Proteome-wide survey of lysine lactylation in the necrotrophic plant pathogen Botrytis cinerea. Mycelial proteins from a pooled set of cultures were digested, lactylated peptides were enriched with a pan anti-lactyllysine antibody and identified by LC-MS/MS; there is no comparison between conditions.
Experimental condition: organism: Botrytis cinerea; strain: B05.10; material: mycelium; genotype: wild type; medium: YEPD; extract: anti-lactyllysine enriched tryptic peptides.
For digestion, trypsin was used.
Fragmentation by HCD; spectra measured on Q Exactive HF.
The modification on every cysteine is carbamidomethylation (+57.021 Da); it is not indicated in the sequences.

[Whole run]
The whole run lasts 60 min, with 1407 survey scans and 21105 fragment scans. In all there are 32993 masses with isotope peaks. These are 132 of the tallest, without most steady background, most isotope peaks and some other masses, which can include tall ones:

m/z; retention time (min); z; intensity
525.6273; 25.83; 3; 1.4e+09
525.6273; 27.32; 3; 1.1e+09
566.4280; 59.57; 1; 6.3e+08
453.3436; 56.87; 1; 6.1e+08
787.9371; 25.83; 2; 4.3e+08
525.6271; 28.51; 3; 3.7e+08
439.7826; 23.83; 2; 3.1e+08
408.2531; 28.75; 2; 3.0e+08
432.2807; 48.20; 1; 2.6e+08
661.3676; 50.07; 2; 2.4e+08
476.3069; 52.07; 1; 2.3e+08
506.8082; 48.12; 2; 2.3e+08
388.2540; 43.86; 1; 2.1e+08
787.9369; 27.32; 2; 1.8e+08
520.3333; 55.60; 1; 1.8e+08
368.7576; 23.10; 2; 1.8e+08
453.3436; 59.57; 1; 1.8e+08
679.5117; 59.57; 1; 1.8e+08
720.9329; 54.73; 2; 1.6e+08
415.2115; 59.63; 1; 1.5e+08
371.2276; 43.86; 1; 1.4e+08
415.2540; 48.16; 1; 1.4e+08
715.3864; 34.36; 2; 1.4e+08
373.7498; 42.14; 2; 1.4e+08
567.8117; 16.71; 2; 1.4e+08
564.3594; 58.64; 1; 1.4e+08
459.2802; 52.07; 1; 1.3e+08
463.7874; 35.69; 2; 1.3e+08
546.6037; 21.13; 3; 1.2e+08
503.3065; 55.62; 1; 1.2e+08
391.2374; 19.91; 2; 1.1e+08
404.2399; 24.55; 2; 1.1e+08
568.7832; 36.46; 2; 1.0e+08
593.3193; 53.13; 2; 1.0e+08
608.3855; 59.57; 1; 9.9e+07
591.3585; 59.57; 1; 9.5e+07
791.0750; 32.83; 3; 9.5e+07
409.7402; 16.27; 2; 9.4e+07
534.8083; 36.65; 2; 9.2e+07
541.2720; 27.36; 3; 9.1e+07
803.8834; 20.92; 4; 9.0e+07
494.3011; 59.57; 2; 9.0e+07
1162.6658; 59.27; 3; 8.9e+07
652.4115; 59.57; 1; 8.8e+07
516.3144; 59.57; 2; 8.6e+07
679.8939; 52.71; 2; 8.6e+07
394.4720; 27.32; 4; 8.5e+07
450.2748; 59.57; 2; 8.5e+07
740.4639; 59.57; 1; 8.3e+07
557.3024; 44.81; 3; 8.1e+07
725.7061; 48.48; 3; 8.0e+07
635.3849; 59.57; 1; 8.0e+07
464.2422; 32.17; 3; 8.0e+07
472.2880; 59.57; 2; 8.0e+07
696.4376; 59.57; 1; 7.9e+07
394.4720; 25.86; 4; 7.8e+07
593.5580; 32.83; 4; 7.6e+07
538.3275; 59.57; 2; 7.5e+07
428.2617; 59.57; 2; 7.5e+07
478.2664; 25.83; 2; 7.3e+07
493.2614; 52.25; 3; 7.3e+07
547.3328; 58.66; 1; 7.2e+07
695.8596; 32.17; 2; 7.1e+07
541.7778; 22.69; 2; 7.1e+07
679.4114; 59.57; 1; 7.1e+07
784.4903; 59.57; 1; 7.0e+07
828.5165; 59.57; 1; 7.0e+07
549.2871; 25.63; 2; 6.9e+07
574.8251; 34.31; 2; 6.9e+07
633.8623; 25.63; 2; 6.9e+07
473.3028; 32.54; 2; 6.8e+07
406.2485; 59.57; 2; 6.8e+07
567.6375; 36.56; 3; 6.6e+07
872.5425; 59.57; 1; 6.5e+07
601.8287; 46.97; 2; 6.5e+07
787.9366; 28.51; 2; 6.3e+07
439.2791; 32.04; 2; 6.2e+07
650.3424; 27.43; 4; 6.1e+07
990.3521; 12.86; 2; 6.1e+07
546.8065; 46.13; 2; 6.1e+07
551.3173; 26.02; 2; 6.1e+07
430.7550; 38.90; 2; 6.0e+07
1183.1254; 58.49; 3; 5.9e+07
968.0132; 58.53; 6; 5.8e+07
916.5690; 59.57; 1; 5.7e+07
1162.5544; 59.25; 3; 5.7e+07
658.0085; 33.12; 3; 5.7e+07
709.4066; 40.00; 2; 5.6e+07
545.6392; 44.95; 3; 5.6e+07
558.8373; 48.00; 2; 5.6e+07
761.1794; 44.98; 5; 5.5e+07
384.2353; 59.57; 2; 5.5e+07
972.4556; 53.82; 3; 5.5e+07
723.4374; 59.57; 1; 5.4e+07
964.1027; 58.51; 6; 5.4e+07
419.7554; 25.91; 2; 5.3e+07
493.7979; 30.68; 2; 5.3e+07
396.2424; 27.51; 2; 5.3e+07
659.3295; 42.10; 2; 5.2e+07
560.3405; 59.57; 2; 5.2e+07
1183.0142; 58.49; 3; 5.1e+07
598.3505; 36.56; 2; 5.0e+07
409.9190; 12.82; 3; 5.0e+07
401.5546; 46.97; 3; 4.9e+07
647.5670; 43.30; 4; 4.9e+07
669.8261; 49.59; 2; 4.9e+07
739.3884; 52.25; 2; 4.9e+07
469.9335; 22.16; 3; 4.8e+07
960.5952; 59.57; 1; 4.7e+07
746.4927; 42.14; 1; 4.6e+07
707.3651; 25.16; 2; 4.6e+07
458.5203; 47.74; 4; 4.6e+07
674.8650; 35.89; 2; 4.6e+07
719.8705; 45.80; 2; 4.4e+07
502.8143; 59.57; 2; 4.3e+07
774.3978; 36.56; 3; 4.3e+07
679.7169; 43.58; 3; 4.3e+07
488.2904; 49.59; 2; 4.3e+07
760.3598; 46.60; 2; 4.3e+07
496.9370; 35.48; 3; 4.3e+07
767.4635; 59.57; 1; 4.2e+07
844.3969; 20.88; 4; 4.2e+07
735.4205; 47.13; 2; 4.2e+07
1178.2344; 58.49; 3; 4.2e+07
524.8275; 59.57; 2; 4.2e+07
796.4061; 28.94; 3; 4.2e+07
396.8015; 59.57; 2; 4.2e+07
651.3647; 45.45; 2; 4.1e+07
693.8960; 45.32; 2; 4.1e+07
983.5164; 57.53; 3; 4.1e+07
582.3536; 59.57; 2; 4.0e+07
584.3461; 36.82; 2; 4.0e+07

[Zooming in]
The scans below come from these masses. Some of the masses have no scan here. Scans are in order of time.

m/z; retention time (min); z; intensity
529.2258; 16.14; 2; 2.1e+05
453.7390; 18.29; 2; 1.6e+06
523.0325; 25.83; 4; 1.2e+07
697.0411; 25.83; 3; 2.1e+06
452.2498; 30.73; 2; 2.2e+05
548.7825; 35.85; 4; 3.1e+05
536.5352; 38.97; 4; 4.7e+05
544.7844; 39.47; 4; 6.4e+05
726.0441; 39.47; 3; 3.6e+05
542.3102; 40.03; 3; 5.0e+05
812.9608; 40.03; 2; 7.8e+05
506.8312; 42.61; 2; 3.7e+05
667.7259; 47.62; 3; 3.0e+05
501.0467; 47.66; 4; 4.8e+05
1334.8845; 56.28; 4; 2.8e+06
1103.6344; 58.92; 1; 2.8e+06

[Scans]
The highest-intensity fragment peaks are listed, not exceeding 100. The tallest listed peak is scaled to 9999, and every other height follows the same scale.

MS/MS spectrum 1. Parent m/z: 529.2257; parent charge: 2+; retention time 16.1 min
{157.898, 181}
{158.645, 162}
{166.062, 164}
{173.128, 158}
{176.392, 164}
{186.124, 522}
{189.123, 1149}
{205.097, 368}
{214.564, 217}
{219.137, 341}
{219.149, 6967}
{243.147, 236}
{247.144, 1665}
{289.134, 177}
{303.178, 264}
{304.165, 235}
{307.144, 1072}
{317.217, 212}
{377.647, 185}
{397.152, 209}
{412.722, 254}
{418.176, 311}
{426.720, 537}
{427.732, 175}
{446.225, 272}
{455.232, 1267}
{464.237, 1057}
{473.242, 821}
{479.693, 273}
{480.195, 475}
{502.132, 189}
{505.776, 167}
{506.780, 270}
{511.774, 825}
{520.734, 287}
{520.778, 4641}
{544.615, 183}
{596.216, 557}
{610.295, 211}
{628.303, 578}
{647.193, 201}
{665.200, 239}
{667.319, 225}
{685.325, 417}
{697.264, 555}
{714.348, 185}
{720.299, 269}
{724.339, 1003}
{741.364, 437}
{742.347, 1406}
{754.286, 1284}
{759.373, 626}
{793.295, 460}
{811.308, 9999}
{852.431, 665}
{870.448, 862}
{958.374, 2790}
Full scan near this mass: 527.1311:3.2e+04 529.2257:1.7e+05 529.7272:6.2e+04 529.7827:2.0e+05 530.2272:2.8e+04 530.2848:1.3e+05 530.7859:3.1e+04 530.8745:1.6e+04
Possible identities:
- VFGGTCECK: 0.99
Assignments:
205.10: FG internal
219.15: a2
247.14: b2
289.13: y2-18
304.17: b3
307.14: y2
377.65: y6^2
397.15: y7-18^2
418.18: y3-18
479.69: y8^2
596.22: y4
697.26: y5
754.29: y6
793.30: y7-18
811.31: y7
958.37: y8

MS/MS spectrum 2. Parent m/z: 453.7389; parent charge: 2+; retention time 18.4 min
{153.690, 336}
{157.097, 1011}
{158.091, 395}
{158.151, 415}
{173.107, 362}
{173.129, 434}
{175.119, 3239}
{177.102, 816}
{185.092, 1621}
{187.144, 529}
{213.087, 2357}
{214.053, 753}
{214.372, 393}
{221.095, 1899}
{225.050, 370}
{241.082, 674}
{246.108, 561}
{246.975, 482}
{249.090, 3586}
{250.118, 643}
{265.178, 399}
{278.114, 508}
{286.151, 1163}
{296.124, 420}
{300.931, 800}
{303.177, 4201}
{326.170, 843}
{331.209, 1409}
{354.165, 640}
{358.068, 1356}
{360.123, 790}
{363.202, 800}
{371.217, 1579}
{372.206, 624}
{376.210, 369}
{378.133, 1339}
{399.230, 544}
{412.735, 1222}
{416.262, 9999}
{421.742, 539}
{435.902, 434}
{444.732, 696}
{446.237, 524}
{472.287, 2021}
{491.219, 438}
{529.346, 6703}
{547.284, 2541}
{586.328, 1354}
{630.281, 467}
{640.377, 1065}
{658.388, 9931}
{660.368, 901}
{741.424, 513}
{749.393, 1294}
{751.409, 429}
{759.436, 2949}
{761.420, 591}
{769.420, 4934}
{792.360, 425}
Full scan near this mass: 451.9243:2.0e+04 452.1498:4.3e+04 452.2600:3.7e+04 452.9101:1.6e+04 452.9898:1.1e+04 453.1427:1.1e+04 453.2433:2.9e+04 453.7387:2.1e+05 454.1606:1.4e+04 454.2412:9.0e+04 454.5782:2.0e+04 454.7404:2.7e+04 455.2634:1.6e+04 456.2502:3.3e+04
Possible identities:
- M[Oxidation]TEIIQR: 0.99
Assignments:
158.09: y1-17
175.12: y1
185.09: b2-64
221.10: a2
249.09: b2
265.18: y4^2
286.15: y2-17
303.18: y2
360.12: b3-18
371.22: y6-18^2
378.13: b3
416.26: y3
421.74: precursor-64^2
444.73: precursor-18^2
491.22: b4
529.35: y4
640.38: y5-18
658.39: y5
741.42: y6-18
759.44: y6

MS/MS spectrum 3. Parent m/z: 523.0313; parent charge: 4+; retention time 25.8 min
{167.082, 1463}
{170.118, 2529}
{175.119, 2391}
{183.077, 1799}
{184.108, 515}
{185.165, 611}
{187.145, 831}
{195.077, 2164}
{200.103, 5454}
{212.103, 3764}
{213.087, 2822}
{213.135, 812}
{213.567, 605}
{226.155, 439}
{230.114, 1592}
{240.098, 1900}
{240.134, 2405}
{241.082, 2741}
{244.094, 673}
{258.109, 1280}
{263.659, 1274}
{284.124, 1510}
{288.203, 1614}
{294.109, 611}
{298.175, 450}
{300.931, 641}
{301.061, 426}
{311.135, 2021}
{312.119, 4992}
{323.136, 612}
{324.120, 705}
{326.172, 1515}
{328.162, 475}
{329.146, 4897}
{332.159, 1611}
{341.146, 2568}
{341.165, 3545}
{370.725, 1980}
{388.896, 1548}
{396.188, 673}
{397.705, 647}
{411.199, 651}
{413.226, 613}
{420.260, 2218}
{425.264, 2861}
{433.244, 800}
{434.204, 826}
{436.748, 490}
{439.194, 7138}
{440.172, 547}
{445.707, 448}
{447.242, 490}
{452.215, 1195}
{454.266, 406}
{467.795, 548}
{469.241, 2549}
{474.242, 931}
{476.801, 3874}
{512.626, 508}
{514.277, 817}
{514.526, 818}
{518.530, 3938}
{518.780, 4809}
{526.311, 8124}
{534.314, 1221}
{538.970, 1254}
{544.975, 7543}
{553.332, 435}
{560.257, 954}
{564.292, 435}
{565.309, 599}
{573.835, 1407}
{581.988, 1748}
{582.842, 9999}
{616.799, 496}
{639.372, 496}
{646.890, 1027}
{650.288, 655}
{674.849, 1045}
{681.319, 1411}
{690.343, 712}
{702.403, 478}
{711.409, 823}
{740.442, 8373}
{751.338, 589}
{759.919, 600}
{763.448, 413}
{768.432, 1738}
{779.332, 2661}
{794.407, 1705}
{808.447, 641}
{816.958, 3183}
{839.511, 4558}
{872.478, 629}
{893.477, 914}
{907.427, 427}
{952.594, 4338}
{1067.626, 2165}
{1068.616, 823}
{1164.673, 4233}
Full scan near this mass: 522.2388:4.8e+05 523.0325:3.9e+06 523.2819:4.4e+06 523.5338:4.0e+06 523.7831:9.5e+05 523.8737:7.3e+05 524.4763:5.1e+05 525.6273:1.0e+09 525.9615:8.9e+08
Possible identities:
- QEAQPNEKPDLVK[hydroxyisobutyryl]THLR: 0.90
Assignments:
175.12: y1
184.11: PN-28 internal
200.10: AQ internal
212.10: PN internal
213.09: PD internal
213.14: y3^2
226.16: KP internal
230.11: a2
240.10: b2-18
241.08: b2-17
244.09: NE internal
258.11: b2
263.66: y4^2
288.20: y2
311.14: b3-18
312.12: b3-17
323.14: PNE-18 internal
326.17: PDL internal
329.15: b3
341.15: PNE internal
370.73: y5^2
388.90: y9^3
411.20: AQPN internal
420.26: y6^2
425.26: y3
439.19: b4-18
454.27: KPDL internal
467.80: y7-18^2
469.24: PNEK internal
476.80: y7^2
512.63: y12^3
518.53: precursor-18^4
518.78: precursor-17^4
526.31: y4
534.31: y8^2
544.98: y13^3
560.26: b10-18^2
573.84: y9-18^2
582.84: y9^2
616.80: b11-18^2
639.37: PDLVK[hydroxyisobutyryl] internal
646.89: y10^2
650.29: b6-18
681.32: PNEKPD internal
702.40: y11-18^2
711.41: y11^2
740.44: y5
759.92: y12-17^2
768.43: y12^2
779.33: b7-18
808.45: y13-17^2
816.96: y13^2
839.51: y6
872.48: y14-17^2
907.43: b8-18
952.59: y7
1067.63: y8
1164.67: y9

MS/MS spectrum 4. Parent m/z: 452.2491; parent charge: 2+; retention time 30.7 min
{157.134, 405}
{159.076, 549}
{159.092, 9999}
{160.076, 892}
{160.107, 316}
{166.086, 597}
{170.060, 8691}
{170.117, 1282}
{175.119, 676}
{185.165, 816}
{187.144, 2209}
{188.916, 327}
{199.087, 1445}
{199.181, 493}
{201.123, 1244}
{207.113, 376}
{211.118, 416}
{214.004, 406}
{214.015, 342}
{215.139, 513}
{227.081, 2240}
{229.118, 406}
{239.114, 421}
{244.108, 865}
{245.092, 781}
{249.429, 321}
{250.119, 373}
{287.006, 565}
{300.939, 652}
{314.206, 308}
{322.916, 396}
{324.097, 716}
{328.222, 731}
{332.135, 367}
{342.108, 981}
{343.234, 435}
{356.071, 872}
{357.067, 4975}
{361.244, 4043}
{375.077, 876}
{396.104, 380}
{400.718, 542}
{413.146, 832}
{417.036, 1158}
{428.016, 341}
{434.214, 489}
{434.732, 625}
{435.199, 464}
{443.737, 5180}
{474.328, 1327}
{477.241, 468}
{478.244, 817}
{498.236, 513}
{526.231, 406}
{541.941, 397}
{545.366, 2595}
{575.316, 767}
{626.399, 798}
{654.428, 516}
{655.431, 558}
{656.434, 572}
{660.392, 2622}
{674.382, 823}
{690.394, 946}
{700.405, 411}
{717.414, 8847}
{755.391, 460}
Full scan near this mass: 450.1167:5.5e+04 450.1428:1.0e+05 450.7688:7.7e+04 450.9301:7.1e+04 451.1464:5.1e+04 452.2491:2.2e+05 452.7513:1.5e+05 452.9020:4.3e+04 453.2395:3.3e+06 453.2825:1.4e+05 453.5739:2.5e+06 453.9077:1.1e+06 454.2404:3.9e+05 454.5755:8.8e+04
Possible identities:
- WGDAIK[hydroxyisobutyryl]K: 0.60
- WGDAIKK[hydroxyisobutyryl]: 0.30
Assignments (best match):
159.09: immonium W
244.11: b2
328.22: IK[hydroxyisobutyryl] internal
343.23: y2-18
361.24: y2
443.74: precursor-17^2
474.33: y3
545.37: y4
660.39: y5
717.41: y6

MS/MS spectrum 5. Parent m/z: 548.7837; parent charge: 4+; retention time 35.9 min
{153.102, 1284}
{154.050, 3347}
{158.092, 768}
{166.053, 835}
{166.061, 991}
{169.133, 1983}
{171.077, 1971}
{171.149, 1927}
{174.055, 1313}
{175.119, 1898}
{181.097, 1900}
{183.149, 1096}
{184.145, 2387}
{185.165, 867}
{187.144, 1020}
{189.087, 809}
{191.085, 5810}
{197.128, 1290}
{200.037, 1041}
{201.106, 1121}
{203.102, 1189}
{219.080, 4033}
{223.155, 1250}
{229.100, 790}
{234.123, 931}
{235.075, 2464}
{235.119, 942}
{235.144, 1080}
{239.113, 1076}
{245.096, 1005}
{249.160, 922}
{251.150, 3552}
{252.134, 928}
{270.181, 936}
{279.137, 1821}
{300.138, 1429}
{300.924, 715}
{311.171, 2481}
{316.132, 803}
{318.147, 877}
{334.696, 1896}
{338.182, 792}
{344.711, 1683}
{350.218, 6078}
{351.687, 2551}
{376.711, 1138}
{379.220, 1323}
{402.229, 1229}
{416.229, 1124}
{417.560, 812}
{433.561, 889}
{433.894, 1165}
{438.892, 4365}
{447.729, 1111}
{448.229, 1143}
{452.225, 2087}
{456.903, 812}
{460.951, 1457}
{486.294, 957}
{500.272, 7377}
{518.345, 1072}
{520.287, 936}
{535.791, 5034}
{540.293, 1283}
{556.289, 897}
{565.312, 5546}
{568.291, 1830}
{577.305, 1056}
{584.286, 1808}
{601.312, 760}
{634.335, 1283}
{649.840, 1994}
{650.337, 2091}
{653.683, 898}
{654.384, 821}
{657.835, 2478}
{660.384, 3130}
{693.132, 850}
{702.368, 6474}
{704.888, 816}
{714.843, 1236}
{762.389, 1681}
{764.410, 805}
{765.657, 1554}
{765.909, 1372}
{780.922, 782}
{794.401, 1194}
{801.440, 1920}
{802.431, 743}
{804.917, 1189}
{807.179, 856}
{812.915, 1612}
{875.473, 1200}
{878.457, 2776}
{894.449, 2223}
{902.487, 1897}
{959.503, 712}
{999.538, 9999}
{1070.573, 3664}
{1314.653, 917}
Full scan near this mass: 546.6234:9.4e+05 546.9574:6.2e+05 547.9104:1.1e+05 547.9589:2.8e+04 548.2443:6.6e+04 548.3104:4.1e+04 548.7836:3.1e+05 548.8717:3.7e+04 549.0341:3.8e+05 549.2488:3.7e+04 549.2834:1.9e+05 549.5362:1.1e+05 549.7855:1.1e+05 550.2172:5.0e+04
Possible identities:
- SMVLHPVNPM[Oxidation]APTVHLNYR: 0.85
- SM[Oxidation]VLHPVNPMAPTVHLNYR: 0.05
Assignments (best match):
158.09: y1-17
169.13: PV-28 internal
175.12: y1
191.09: a2
197.13: PV internal
219.08: b2
223.16: LH-28 internal
235.12: HP internal
245.10: PM[Oxidation] internal
251.15: LH internal
300.14: b3-18
311.17: PVN internal
316.13: PM[Oxidation]A internal
318.15: b3
338.18: y2
350.22: VLH internal
351.69: y5^2
438.89: y11^3
448.23: HPVN internal
452.23: y3
500.27: y8^2
535.79: y9^2
540.29: a5
565.31: y4
568.29: b5
657.84: y11^2
702.37: y5
764.41: b7
780.92: y14-64^2
801.44: y6
812.92: y14^2
878.46: b8
902.49: y7
999.54: y8
1070.57: y9
1314.65: y11

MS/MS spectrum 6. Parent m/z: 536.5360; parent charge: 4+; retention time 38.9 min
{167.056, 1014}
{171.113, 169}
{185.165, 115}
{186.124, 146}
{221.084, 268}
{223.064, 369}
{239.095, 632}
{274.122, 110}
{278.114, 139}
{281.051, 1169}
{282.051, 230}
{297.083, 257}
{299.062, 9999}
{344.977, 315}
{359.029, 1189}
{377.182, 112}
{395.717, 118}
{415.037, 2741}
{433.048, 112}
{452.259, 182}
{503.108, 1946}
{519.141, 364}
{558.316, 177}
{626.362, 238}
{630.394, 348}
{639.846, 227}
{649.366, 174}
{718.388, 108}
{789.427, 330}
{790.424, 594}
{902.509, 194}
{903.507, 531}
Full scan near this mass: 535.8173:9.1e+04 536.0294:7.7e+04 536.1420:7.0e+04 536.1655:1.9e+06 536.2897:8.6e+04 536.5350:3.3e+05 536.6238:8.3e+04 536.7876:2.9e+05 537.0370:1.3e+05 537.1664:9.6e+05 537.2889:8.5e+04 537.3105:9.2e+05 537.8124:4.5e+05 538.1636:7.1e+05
Possible identities:
- LVHADLSEYNVLYHQK[hydroxyisobutyryl]K: 0.35
- another sequence or form: 0.65
Assignments:
185.17: a2
558.32: y8^2
626.36: y4
639.85: y9^2
649.37: b6
718.39: b7-18
789.43: y5
902.51: y6

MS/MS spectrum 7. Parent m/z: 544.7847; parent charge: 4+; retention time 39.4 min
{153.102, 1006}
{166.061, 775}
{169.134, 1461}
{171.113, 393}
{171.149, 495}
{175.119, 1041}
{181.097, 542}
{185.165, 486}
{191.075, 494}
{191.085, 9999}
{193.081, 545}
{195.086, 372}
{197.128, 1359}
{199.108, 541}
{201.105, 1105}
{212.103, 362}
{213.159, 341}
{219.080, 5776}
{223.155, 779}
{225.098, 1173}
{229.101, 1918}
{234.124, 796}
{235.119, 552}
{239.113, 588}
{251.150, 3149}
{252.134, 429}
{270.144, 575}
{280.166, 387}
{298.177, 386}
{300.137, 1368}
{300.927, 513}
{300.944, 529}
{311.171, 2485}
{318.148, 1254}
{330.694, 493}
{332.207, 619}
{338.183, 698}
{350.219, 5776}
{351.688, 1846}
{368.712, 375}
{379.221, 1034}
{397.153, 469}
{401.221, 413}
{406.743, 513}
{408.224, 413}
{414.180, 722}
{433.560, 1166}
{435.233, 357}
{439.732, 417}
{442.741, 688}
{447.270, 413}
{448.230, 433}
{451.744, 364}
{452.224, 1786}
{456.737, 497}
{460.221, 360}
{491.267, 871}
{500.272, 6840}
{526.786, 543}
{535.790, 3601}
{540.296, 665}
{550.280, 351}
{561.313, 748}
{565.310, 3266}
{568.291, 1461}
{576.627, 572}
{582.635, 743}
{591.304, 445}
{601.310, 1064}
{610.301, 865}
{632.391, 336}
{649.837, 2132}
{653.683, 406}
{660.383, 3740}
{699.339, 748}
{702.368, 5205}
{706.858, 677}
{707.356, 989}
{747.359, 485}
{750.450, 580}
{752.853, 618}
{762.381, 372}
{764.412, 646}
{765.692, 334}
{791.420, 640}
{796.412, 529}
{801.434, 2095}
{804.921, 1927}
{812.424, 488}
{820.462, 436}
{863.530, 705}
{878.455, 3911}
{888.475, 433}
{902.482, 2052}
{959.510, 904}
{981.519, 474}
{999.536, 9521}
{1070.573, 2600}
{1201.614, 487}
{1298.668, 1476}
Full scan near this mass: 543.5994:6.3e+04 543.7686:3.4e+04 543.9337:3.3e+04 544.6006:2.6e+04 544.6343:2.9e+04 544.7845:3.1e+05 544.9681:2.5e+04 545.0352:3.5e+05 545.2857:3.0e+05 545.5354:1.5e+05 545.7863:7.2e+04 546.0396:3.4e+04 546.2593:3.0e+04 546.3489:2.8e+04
Compared with scan 5, this peptide measures about 16.00 Da lighter. The peaks in common include scan 5's y5, y5^2, y6, y7, y8, y8^2, y9 and y9^2. Moved by the same mass, divided by the ion's charge: that scan's y11 to 1298.67, y11^2 to 649.84, y11^3 to 433.56, y14^2 to 804.92.
Possible identities:
- SMVLHPVNPMAPTVHLNYR: 0.99
Assignments:
169.13: PV-28 internal
171.11: PT-28 internal
175.12: y1
181.10: PT-18 internal
185.17: VL-28 internal
191.09: a2
197.13: PV internal
199.11: PT internal
201.11: PM-28 internal
212.10: NP internal
213.16: VL internal
219.08: b2
223.16: LH-28 internal
229.10: PM internal
235.12: HP internal
251.15: LH internal
252.13: APT-18 internal
270.14: APT internal
280.17: PTV-18 internal
298.18: PTV internal
300.14: b3-18
311.17: PVN internal
318.15: b3
338.18: y2
350.22: VLH internal
351.69: y5^2
401.22: y6^2
408.22: PVNP internal
414.18: NPMA internal
433.56: y11^3
435.23: PTVH internal
439.73: b8^2
442.74: y7-18^2
447.27: VLHP internal
448.23: HPVN internal
451.74: y7^2
452.22: y3
491.27: y8-18^2
500.27: y8^2
526.79: y9-18^2
535.79: y9^2
540.30: a5
550.28: b5-18
565.31: y4
568.29: b5
582.64: y15^3
601.31: y10^2
610.30: PVNPMA internal
649.84: y11^2
702.37: y5
706.86: y12^2
707.36: y12^2 iso1
764.41: b7
796.41: y14-17^2
801.43: y6
804.92: y14^2
878.46: b8
902.48: y7
981.52: y8-18
999.54: y8
1070.57: y9
1201.61: y10
1298.67: y11

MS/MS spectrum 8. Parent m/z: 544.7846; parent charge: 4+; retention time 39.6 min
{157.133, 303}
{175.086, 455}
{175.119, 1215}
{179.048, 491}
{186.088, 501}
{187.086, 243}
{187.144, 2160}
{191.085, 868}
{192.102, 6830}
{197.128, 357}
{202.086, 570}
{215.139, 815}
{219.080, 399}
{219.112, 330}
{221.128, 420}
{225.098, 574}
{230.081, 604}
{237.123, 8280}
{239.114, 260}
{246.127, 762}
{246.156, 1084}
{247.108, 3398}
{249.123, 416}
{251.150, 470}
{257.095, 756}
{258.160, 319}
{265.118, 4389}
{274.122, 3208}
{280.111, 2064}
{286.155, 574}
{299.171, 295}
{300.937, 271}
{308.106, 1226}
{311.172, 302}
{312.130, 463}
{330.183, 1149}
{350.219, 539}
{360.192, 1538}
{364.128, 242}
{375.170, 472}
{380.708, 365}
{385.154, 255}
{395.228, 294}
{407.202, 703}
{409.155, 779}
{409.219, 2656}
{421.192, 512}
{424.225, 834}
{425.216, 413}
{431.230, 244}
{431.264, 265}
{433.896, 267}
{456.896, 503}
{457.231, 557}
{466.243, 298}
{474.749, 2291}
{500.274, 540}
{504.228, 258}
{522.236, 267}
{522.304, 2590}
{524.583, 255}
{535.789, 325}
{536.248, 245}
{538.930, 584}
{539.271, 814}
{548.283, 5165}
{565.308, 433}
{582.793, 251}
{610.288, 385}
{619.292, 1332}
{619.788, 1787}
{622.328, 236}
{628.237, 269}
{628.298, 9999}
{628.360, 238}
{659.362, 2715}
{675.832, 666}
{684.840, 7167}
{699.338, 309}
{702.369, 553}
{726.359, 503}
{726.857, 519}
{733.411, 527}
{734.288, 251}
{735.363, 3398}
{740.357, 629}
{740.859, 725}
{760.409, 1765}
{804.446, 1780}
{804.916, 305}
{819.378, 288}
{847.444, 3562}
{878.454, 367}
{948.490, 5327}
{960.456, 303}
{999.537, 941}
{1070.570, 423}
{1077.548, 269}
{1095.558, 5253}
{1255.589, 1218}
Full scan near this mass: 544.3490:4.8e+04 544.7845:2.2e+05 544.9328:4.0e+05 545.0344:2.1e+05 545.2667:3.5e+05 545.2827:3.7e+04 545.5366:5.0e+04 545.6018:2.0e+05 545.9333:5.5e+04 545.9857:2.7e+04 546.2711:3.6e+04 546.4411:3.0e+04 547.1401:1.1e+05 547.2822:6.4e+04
Same precursor as scan 7 and at about the same time. Shared peaks include that scan's y1, y4, y5, y8, y8^2, y9, y9^2 and y14^2.
Possible identities:
- SMVLHPVNPMAPTVHLNYR: 0.85
- another sequence or form: 0.15
Assignments:
175.12: y1
191.09: a2
219.08: b2
431.23: b4
500.27: y8^2
535.79: y9^2
548.28: y4-17
565.31: y4
702.37: y5
804.92: y14^2
878.45: b8
999.54: y8
1070.57: y9

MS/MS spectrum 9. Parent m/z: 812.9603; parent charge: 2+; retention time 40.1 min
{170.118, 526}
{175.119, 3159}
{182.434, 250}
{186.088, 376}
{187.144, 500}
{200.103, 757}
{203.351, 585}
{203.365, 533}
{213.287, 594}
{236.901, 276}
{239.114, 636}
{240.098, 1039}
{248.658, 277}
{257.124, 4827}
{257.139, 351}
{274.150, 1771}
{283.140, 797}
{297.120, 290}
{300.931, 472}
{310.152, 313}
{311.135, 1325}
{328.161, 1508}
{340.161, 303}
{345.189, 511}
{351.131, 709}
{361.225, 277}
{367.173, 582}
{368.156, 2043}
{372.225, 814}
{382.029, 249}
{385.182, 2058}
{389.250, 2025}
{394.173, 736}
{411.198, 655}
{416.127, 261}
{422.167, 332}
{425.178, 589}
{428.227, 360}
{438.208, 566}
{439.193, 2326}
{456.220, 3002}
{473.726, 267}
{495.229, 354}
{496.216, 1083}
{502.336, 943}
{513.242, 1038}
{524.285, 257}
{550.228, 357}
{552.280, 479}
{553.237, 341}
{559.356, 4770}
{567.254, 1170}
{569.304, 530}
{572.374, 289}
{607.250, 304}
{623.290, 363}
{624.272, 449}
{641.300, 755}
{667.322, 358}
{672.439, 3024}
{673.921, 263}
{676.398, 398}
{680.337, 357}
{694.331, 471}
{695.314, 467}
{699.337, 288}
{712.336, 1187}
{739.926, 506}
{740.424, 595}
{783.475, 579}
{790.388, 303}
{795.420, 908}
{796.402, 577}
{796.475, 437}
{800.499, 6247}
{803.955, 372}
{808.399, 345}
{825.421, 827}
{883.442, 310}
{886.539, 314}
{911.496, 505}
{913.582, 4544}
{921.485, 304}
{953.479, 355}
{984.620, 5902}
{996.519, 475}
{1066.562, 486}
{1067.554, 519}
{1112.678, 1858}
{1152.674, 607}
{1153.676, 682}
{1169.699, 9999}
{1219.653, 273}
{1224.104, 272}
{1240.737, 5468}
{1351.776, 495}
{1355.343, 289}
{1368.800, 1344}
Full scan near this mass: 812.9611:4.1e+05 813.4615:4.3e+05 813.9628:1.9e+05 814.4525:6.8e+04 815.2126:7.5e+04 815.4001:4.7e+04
Possible identities:
- GAQQAGQAIQLGLK[hydroxyisobutyryl]R: 0.90
Assignments:
175.12: y1
186.09: GQ internal
200.10: AQ internal
239.11: b3-18
240.10: b3-17
257.12: b3
328.16: AQQ internal
367.17: b4-18
368.16: b4-17
372.23: y2-17
385.18: b4
389.25: y2
428.23: a5
438.21: b5-18
439.19: b5-17
456.22: b5
495.23: b6-18
496.22: b6-17
502.34: y3
513.24: b6
559.36: y4
623.29: b7-18
624.27: b7-17
641.30: b7
672.44: y5
694.33: b8-18
695.31: b8-17
712.34: b8
740.42: y13-17^2
783.48: y6-17
800.50: y6
803.96: precursor-18^2
808.40: b9-17
825.42: b9
913.58: y7
953.48: b10
984.62: y8
1066.56: b11
1112.68: y9
1152.67: y10-17
1153.68: y10-17 iso1
1169.70: y10
1219.65: b13-17
1240.74: y11
1351.78: y12-17
1368.80: y12

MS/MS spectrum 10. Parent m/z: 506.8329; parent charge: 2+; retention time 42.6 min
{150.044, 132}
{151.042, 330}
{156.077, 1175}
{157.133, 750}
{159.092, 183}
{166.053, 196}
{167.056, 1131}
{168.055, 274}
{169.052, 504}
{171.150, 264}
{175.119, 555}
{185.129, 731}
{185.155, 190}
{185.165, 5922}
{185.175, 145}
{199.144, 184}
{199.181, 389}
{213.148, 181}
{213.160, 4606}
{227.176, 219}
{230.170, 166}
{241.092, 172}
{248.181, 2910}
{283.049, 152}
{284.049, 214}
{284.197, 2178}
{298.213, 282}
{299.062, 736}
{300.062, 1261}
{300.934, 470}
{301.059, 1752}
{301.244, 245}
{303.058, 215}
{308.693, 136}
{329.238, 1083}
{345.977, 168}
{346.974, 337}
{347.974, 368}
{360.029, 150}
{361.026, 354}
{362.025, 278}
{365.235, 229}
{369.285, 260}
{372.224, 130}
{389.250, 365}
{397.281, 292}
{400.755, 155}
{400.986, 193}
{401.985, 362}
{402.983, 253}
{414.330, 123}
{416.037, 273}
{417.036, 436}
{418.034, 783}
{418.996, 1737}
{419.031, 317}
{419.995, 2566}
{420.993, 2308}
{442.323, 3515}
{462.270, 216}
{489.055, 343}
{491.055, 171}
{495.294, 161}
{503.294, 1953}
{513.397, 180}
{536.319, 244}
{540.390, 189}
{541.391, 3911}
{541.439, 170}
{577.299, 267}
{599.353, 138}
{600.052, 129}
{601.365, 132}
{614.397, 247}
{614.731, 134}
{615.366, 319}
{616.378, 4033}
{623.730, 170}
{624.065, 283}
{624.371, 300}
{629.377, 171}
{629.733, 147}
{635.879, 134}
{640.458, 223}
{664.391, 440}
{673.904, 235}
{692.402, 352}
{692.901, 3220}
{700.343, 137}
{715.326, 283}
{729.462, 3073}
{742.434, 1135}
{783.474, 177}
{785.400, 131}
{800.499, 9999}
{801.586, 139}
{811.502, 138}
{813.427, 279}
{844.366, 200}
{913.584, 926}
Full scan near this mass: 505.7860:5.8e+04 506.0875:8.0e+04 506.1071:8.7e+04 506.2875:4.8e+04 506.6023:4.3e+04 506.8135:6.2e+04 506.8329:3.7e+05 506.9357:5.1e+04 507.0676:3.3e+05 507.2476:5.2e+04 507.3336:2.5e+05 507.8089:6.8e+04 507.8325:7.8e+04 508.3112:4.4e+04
Possible identities:
- VLALLNK[hydroxyisobutyryl]R: 0.90
Assignments:
157.13: LA-28 internal
175.12: y1
185.13: LA internal
185.17: a2
199.18: LL-28 internal
213.16: b2
227.18: LL internal
284.20: b3
298.21: LAL internal
308.69: y4^2
365.24: y5^2
369.29: a4
372.22: y2-17
389.25: y2
397.28: b4
400.76: y6^2
503.29: y3
599.35: y4-17
616.38: y4
729.46: y5
783.47: y6-17
800.50: y6
913.58: y7

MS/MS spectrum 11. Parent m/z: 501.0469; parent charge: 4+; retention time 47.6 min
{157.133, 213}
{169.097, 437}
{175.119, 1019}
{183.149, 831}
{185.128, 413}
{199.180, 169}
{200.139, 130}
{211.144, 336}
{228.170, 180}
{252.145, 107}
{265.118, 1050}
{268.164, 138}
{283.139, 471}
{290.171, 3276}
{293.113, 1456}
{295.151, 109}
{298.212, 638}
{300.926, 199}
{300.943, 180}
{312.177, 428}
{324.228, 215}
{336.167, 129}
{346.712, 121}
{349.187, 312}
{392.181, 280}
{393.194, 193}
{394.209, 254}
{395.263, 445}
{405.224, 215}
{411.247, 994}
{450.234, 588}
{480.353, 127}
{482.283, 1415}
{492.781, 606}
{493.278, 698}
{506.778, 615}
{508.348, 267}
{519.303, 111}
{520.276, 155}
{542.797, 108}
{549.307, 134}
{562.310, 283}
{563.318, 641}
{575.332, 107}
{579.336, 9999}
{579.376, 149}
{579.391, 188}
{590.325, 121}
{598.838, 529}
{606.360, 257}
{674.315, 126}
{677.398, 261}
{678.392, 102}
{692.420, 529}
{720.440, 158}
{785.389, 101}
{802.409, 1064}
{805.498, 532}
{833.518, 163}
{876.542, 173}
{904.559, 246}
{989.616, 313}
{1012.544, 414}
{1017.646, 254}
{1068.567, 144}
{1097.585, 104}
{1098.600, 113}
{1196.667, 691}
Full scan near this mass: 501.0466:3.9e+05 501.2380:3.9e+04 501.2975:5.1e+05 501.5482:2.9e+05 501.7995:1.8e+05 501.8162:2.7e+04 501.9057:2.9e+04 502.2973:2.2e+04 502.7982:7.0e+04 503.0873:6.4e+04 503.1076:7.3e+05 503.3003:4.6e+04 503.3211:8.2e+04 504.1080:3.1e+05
Possible identities:
- YEVKPGQPILALIPAVHR: 0.99
Assignments:
157.13: LA-28 internal
169.10: PA internal
175.12: y1
183.15: PI-28 internal
185.13: LA internal
211.14: PI internal
228.17: VK internal
265.12: a2
268.16: PAV internal
283.14: PGQ internal
290.17: y5^2
293.11: b2
295.15: y2-17
298.21: ILA internal
312.18: y2
324.23: PIL internal
346.71: y6^2
392.18: b3
393.19: b7-17^2
395.26: PILA internal
405.22: PAVH internal
411.25: y3
450.23: b8^2
482.28: y4
493.28: PGQPI internal
506.78: b9^2
508.35: PILAL internal
520.28: b4
562.31: y5-17
563.32: b10^2
579.34: y5
590.33: b11-17^2
598.84: b11^2
606.36: PGQPIL internal
692.42: y6
785.39: b7-17
802.41: b7
805.50: y7
876.54: y8
989.62: y9
1012.54: b9
1196.67: b11

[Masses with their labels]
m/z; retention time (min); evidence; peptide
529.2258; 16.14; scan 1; VFGGTCECK
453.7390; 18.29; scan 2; M[Oxidation]TEIIQR
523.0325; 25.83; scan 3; QEAQPNEKPDLVK[hydroxyisobutyryl]THLR
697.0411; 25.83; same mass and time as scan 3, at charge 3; QEAQPNEKPDLVK[hydroxyisobutyryl]THLR
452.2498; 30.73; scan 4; WGDAIK[hydroxyisobutyryl]K (site uncertain)
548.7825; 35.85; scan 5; SMVLHPVNPM[Oxidation]APTVHLNYR (site uncertain)
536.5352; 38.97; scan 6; LVHADLSEYNVLYHQK[hydroxyisobutyryl]K (only a guess)
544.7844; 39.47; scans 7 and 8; SMVLHPVNPMAPTVHLNYR
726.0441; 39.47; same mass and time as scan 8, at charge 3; SMVLHPVNPMAPTVHLNYR
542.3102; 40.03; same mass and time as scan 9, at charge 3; GAQQAGQAIQLGLK[hydroxyisobutyryl]R
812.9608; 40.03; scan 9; GAQQAGQAIQLGLK[hydroxyisobutyryl]R
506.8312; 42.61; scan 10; VLALLNK[hydroxyisobutyryl]R
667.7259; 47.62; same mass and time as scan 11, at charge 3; YEVKPGQPILALIPAVHR
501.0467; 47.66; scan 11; YEVKPGQPILALIPAVHR
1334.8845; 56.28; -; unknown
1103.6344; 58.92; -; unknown